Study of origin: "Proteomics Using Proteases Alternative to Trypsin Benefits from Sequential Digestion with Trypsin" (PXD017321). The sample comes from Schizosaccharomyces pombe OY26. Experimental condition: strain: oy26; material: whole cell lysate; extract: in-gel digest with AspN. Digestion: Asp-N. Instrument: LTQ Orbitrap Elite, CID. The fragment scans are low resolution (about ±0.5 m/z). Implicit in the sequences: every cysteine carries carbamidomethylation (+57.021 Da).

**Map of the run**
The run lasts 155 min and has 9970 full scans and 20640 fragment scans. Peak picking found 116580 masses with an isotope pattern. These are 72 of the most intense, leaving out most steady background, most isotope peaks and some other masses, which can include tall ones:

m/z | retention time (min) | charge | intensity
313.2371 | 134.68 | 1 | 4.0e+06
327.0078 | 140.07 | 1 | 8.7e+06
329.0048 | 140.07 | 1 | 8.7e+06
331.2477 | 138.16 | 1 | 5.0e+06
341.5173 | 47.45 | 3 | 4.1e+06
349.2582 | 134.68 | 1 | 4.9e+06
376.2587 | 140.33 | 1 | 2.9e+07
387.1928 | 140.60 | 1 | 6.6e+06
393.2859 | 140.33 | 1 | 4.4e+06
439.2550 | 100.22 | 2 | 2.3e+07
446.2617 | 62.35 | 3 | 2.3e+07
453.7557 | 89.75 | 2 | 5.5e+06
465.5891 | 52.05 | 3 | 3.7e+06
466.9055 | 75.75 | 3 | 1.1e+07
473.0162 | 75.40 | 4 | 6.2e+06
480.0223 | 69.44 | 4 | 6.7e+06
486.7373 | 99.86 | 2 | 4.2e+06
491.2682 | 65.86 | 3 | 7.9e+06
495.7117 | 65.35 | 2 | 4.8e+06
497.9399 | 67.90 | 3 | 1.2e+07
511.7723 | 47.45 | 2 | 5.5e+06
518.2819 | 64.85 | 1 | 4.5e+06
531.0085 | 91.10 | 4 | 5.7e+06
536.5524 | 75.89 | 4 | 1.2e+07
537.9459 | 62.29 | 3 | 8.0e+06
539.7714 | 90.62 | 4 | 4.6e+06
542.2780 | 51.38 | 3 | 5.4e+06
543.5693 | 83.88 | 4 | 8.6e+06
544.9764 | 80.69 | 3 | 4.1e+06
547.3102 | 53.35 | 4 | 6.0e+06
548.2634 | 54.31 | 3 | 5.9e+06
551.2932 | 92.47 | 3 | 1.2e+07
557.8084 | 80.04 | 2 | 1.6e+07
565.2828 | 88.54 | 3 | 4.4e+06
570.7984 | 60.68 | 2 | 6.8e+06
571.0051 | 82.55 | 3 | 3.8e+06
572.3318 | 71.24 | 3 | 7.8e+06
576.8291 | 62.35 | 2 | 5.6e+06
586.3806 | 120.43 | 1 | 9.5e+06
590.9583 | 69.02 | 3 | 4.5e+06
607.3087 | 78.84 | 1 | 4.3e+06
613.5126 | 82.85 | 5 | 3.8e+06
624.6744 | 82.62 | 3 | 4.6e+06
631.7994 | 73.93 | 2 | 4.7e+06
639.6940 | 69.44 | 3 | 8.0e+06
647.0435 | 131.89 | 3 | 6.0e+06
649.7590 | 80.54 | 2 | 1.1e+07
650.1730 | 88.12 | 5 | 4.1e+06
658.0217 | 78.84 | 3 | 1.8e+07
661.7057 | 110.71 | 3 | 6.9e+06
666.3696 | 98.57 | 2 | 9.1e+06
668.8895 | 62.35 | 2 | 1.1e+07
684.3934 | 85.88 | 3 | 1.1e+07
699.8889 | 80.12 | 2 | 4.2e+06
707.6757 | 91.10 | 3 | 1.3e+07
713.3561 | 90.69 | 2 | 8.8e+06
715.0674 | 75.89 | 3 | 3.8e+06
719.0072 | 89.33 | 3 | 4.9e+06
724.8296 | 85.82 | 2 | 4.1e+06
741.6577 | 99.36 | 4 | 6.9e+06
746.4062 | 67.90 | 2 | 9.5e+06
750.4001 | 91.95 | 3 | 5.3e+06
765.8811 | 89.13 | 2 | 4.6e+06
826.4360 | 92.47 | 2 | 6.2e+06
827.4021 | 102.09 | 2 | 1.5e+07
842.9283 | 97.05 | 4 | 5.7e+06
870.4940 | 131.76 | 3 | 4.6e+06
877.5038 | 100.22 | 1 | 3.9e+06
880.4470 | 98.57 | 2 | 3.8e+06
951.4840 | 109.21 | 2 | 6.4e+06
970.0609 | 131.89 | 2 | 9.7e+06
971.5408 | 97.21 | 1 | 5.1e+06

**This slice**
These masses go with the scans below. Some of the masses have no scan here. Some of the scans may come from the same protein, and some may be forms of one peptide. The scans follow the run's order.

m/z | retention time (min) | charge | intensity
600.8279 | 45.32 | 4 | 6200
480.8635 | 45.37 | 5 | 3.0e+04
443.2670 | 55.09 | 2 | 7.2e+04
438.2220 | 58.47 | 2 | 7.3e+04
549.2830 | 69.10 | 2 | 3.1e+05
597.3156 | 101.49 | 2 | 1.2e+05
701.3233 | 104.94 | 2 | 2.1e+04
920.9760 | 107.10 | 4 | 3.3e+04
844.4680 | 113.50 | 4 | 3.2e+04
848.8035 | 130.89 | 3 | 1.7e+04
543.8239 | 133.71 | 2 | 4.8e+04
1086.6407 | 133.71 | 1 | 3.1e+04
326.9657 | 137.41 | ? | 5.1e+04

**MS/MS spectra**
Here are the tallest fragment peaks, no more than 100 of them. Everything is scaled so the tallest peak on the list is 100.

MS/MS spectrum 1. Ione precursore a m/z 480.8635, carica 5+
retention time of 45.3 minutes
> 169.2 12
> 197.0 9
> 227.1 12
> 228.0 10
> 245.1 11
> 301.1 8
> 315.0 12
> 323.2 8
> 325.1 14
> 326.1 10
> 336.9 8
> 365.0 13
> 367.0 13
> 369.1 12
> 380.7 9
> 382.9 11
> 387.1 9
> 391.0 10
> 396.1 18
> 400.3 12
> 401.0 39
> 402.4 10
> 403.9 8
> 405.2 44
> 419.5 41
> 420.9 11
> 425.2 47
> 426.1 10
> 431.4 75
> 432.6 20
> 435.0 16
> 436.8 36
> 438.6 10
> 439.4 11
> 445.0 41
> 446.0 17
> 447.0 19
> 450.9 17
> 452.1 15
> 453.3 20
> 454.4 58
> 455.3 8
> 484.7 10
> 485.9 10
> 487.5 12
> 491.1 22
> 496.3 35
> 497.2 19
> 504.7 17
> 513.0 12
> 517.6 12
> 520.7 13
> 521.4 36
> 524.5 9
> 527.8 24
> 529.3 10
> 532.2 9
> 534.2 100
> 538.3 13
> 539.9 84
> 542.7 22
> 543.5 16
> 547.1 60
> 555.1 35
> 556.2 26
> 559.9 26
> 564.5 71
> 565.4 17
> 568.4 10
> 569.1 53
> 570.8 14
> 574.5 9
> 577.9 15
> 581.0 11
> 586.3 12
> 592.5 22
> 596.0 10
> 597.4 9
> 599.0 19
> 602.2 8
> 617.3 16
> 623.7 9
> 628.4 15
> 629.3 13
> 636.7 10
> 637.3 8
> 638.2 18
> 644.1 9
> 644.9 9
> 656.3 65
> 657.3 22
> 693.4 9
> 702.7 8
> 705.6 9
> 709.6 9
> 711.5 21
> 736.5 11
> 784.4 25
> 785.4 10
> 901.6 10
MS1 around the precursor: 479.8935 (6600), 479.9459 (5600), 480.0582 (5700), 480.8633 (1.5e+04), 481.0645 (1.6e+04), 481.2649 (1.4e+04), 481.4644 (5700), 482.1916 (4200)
Peptide: DTVRALKPVEYHTMCKPVKK (confidence 99%)
Matched peaks: y8++ = 496.3; y10+++ = 431.4; y13+++ = 539.9; b6 = 656.3; b7 = 784.4; b10++ = 555.1; b11+++ = 425.2; b12++ = 705.6; b15++ = 901.6; b6 isotope = 657.3; b7 isotope = 785.4

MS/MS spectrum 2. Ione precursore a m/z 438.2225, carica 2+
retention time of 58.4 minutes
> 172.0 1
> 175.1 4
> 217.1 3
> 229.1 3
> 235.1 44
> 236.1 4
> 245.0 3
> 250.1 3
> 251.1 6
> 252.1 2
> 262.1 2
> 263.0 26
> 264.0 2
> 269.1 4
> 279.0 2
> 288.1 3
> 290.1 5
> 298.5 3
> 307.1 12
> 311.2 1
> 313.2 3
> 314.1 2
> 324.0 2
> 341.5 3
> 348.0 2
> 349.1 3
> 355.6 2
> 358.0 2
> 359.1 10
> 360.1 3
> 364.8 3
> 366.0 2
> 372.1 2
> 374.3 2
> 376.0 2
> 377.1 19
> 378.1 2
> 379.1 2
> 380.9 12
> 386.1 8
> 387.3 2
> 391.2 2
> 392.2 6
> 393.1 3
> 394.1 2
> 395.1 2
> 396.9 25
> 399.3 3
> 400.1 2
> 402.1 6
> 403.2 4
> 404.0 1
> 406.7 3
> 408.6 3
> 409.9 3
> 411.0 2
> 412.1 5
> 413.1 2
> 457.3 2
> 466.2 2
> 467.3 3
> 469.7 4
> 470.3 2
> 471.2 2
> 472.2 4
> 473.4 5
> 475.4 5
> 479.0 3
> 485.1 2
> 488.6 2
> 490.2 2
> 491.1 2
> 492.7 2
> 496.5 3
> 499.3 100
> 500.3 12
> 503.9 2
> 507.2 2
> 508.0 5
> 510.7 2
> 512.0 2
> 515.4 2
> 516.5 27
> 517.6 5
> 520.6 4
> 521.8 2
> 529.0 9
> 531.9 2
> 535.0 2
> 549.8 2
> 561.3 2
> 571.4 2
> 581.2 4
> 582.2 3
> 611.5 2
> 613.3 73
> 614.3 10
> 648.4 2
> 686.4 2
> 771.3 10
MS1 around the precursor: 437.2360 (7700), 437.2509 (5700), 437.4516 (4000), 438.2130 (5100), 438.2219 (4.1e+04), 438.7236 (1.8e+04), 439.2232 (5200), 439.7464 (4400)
Peptide: DFNPNLR (confidence 99%)
Matched peaks: y1 = 175.1; y2 = 288.1; y3 = 402.1; y4 = 499.3; y5 = 613.3; y5++ = 307.1; y6++ = 380.9; b2 = 263.0; b3 = 377.1; b2-H2O = 245.0; b3-H2O = 359.1; a2 = 235.1; a3 = 349.1; b3 isotope = 378.1; y4 isotope = 500.3; y5 isotope = 614.3

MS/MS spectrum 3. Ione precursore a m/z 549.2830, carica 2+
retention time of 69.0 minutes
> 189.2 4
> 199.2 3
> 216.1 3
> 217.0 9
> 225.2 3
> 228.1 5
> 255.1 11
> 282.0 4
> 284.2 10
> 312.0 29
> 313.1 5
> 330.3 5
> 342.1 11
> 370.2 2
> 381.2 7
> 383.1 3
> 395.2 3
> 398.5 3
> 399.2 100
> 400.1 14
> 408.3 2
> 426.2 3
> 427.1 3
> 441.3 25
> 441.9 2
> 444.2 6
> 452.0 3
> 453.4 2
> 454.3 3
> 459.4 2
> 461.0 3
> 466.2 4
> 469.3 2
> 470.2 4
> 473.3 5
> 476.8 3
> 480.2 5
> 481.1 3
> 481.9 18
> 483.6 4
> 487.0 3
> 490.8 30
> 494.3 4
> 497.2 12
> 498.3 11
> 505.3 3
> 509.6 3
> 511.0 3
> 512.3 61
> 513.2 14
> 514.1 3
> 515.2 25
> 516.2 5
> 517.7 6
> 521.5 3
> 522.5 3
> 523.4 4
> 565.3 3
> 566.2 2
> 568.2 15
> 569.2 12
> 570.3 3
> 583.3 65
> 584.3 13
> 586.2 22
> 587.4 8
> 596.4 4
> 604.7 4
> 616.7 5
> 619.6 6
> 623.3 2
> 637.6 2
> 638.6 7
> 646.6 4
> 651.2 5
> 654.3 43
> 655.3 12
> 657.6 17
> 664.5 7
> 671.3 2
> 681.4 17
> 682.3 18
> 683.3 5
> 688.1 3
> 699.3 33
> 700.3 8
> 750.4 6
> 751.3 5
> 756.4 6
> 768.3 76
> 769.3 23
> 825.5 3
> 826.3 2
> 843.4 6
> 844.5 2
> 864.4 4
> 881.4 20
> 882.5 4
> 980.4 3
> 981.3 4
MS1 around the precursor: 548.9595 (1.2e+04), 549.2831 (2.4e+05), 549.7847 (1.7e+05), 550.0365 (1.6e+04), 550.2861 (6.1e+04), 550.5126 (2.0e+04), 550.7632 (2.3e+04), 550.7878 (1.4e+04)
Peptide: DTINAAIGSHV (confidence 99%)
Matched peaks: y2 = 255.1; y3 = 342.1; y4 = 399.2; y5 = 512.3; y6 = 583.3; y7 = 654.3; y8 = 768.3; y9 = 881.4; y9++ = 441.3; b2 = 217.0; b4 = 444.2; b5 = 515.2; b6 = 586.2; b7 = 699.3; b8 = 756.4; b9 = 843.4; b10 = 980.4; b10++ = 490.8; y5-H2O = 494.3; y6-H2O = 565.3; y8-H2O = 750.4; y9-NH3 = 864.4; b3-H2O = 312.0; b4-H2O = 426.2; b4-NH3 = 427.1; b5-H2O = 497.2; b6-H2O = 568.2; b7-H2O = 681.4; b7-NH3 = 682.3; y4 isotope = 400.1; y5 isotope = 513.2; b5 isotope = 516.2; y6 isotope = 584.3; b6 isotope = 587.4; y7 isotope = 655.3; b7-NH3 isotope = 683.3; b7 isotope = 700.3; y8 isotope = 769.3; b9 isotope = 844.5; y9 isotope = 882.5

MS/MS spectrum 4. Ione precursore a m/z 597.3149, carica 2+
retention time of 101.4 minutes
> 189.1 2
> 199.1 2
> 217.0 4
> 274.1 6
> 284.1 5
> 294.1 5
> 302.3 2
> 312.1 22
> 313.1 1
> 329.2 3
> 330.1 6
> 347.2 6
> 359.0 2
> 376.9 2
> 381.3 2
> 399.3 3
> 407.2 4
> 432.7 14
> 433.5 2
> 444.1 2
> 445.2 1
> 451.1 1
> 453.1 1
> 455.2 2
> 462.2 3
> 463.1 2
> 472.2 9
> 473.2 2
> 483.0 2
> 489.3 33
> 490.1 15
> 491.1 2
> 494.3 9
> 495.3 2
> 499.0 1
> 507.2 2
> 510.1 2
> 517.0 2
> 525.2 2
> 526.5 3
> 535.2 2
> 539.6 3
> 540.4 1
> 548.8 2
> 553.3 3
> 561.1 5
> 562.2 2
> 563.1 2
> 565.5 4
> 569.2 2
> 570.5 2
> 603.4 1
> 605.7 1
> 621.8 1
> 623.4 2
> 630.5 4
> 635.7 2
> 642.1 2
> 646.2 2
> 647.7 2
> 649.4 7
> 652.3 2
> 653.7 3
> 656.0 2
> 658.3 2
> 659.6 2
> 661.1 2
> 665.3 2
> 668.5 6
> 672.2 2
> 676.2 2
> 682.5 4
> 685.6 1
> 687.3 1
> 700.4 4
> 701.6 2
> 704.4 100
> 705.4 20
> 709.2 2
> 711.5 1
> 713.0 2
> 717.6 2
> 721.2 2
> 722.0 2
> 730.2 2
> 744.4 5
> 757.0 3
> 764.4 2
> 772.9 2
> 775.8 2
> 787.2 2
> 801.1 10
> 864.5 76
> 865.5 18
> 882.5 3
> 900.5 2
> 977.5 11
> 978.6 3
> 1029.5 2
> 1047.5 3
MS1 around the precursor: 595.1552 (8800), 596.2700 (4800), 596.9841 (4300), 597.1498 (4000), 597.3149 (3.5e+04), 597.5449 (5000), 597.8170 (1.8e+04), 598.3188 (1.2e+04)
Peptide: DTICPLSIFK (confidence 99%)
Matched peaks: y2 = 294.1; y3 = 407.2; y4 = 494.3; y6 = 704.4; y7 = 864.5; y7++ = 432.7; y8 = 977.5; y8++ = 489.3; b2 = 217.0; b3 = 330.1; b4 = 490.1; b6 = 700.4; b9 = 1047.5; b2-H2O = 199.1; b3-H2O = 312.1; b4-H2O = 472.2; a4 = 462.2; b4-H2O isotope = 473.2; b4 isotope = 491.1; y4 isotope = 495.3; y6 isotope = 705.4; y7 isotope = 865.5; y8 isotope = 978.6

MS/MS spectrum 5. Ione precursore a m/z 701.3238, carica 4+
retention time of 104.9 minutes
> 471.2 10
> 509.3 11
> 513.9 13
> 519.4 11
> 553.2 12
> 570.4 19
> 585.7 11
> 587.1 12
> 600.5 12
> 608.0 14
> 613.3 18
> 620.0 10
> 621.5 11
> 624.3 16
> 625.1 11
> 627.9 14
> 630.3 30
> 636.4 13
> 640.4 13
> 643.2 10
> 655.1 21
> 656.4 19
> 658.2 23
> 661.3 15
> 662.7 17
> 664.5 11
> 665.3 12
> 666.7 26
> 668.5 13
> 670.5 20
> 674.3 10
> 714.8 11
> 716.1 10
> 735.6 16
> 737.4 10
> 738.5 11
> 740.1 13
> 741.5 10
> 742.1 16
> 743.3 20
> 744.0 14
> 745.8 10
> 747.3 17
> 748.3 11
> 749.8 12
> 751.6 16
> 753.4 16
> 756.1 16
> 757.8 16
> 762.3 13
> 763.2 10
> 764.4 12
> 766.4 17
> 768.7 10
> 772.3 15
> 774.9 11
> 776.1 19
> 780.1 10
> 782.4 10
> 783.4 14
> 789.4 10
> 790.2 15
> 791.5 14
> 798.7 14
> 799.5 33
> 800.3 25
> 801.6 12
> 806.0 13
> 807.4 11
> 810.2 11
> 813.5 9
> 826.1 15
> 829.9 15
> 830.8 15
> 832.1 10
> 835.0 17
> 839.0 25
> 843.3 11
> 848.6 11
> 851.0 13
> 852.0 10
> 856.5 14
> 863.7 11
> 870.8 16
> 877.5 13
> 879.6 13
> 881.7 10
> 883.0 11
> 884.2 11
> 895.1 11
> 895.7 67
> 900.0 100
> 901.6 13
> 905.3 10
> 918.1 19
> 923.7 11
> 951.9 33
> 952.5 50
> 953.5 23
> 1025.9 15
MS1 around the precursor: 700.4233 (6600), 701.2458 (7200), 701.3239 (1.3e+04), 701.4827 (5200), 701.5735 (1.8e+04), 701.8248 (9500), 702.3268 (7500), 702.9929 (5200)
Peptide: DYRWPPFTSHLEMELFEDTSSKS (confidence 90%)
Matched peaks: y5 = 509.3; y6 = 624.3; y7 = 753.4; b14++ = 895.7; b15++ = 951.9; b19+++ = 799.5; b22+++ = 900.0

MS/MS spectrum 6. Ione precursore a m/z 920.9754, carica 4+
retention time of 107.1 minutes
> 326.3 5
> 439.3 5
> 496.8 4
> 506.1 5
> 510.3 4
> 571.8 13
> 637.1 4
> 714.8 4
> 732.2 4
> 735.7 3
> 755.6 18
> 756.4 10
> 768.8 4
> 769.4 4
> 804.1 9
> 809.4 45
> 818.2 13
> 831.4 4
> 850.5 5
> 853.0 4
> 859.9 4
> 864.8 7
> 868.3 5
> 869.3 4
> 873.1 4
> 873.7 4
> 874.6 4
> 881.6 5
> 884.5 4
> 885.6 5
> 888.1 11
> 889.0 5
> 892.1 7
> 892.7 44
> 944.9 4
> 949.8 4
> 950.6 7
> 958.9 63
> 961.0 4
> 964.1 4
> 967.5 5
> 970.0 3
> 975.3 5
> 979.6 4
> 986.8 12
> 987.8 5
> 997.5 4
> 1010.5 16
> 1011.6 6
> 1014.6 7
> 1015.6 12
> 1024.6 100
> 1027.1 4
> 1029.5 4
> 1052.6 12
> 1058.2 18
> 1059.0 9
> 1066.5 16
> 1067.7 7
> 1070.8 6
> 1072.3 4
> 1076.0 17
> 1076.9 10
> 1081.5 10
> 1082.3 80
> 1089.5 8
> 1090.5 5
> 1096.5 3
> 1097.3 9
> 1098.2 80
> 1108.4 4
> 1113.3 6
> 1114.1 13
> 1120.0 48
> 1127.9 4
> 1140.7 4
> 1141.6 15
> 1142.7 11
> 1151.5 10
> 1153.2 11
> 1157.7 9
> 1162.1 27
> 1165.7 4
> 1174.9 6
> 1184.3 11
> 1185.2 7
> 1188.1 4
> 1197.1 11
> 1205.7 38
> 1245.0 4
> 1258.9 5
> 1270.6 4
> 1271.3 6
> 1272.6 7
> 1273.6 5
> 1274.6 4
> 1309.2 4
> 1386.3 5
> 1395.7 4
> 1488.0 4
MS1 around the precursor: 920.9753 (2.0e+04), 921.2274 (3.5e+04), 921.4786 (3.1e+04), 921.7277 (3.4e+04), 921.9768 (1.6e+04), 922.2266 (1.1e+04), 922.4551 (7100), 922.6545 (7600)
Peptide: DPLLAGRASEMMSQFMNGQPVRVVSSHPRLSGLL (confidence 99%)
Matched peaks: y7 = 755.6; y8 = 892.7; y9 = 979.6; y10 = 1066.5; y11 = 1165.7; y18++ = 958.9; y19++ = 1024.6; y21++ = 1162.1; y22+++ = 804.1; y29+++ = 1058.2; b3 = 326.3; b4 = 439.3; b5 = 510.3; b9 = 881.6; b10 = 1010.5; b11 = 1141.6; b12 = 1272.6; b15++ = 818.2; b20++ = 1081.5; b23++ = 1258.9; b33+++ = 1184.3; y19-NH3++ or y19-H2O++ = 1015.6; y7 isotope = 756.4; b10 isotope = 1011.6; y10 isotope = 1067.7; b11 isotope = 1142.7; b12 isotope = 1273.6

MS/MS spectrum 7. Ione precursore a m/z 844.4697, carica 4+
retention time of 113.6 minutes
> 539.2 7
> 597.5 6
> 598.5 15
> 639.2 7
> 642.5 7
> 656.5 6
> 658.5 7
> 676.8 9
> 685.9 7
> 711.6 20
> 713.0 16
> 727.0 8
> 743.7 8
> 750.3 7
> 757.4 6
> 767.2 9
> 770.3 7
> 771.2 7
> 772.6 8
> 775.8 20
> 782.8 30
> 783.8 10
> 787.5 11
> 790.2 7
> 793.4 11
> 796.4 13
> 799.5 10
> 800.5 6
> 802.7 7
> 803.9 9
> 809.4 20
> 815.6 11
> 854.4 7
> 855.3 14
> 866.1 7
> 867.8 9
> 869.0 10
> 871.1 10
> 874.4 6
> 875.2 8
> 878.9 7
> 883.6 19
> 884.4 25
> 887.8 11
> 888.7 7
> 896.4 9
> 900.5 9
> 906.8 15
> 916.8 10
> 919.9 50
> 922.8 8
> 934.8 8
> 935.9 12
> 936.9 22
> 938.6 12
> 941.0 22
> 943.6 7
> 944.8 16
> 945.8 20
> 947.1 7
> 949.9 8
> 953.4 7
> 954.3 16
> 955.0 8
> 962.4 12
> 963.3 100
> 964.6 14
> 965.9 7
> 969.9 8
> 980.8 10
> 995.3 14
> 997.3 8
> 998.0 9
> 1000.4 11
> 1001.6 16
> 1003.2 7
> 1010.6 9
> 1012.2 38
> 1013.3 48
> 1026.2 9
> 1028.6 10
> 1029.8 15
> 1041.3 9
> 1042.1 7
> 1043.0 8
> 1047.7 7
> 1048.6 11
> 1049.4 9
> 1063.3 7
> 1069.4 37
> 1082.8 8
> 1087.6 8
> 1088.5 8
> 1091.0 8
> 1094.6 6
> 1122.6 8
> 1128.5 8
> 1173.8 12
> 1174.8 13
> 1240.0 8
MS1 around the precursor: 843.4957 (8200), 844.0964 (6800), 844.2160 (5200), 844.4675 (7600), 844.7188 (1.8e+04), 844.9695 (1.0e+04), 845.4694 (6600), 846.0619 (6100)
Peptide: unknown

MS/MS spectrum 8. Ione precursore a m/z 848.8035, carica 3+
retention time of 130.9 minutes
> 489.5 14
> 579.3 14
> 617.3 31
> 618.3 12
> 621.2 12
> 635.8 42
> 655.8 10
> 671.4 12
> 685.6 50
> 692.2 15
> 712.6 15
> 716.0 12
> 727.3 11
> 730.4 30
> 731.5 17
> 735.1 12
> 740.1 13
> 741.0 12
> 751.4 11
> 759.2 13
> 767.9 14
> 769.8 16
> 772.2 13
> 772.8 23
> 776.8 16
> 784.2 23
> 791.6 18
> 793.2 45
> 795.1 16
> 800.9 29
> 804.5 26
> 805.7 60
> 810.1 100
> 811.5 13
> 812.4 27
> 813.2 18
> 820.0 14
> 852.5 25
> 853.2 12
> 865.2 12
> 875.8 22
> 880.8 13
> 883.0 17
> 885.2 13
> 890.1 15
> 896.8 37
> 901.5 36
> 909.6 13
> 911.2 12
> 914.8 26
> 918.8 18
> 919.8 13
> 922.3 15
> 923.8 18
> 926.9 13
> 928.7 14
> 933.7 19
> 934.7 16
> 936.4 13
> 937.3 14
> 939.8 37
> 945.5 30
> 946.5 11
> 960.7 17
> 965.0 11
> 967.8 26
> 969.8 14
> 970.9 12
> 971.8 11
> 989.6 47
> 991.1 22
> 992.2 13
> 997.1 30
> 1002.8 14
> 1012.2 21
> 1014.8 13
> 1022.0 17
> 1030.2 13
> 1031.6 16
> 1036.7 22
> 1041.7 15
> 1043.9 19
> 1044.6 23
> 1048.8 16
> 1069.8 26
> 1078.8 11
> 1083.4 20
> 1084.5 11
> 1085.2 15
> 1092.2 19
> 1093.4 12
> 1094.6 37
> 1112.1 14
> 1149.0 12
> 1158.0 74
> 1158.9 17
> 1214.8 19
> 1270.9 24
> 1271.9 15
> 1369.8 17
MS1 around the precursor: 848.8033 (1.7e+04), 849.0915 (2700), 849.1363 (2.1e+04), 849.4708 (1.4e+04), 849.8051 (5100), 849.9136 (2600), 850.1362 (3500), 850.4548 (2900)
Peptide: DTTSEALRAVLLVQSLPDFEKLV (confidence 65%)
Matched peaks: y8 = 960.7; y13++ = 751.4; y14++ = 800.9; b9 = 945.5; b12 = 1270.9; b13++ = 685.6; b15++ = 793.2; b21++ = 1158.0; b22+++ = 810.1; y5 or b12++ = 635.8; b9 isotope = 946.5; b12 isotope = 1271.9

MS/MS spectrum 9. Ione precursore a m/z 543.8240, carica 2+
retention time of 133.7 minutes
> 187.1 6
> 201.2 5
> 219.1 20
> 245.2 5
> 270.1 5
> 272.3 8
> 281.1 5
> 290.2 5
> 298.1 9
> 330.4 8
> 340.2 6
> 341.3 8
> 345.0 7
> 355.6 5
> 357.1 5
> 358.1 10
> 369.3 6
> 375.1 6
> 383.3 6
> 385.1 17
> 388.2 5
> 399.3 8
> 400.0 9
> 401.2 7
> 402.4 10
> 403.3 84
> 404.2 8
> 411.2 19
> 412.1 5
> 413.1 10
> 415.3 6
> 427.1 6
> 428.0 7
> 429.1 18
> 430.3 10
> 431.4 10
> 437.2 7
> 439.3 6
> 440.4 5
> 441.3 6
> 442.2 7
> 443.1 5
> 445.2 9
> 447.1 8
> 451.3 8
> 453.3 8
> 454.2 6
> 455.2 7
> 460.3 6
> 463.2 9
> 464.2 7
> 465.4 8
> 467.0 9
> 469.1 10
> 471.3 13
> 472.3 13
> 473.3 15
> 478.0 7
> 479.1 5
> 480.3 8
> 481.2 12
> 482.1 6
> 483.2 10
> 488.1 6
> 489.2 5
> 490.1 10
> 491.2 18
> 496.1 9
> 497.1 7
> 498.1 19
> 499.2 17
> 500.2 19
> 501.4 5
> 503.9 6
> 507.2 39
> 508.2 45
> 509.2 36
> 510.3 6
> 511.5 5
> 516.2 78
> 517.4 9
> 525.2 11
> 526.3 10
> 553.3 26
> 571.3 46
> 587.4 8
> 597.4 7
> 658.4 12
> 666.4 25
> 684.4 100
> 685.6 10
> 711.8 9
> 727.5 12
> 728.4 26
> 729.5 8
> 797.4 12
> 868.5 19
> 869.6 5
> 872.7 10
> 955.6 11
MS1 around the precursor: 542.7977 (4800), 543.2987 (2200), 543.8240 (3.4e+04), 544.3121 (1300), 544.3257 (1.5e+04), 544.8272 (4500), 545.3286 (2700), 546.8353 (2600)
Peptide: DVTIAAILASL (confidence 99%)
Matched peaks: y2 = 219.1; y3 = 290.2; y4 = 403.3; y5 = 516.2; y6 = 587.4; y7 = 658.4; b4 = 429.1; b5 = 500.2; b6 = 571.3; b7 = 684.4; b8 = 797.4; b9 = 868.5; b10 = 955.6; b3-H2O = 298.1; b4-H2O = 411.2; b6-H2O = 553.3; b7-H2O = 666.4; a2 = 187.1; y4 isotope = 404.2; b4-H2O isotope = 412.1; b5 isotope = 501.4; y5 isotope = 517.4; b9 isotope = 869.6

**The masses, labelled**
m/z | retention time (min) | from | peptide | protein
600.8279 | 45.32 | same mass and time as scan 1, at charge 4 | DTVRALKPVEYHTMCKPVKK | SPBC4.06
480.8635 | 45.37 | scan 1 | DTVRALKPVEYHTMCKPVKK | SPBC4.06
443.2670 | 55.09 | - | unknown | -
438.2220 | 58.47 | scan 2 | DFNPNLR | SPBC4.06
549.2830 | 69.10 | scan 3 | DTINAAIGSHV | SPBC4.06
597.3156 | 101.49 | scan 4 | DTICPLSIFK | SPBC4.06
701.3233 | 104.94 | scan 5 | DYRWPPFTSHLEMELFEDTSSKS | SPBC4.06
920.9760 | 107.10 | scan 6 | DPLLAGRASEMMSQFMNGQPVRVVSSHPRLSGLL | SPBC4.06
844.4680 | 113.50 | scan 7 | unknown | -
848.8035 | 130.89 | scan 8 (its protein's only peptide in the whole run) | DTTSEALRAVLLVQSLPDFEKLV (uncertain) | erg7, if the peptide is right (rests on one peptide)
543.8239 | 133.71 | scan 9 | DVTIAAILASL | SPBC4.06
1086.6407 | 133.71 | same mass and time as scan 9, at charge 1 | DVTIAAILASL | SPBC4.06
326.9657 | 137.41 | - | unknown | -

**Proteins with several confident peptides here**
- Scans 1, 2, 3, 4, 5, 6 and 9: 7 peptides of Probable acid phosphatase SPBC4.06 (SPBC4.06, Q9USS6). These scans cover residues 214-265, 330-340, 344-366 and 433-462 of its 462 residues.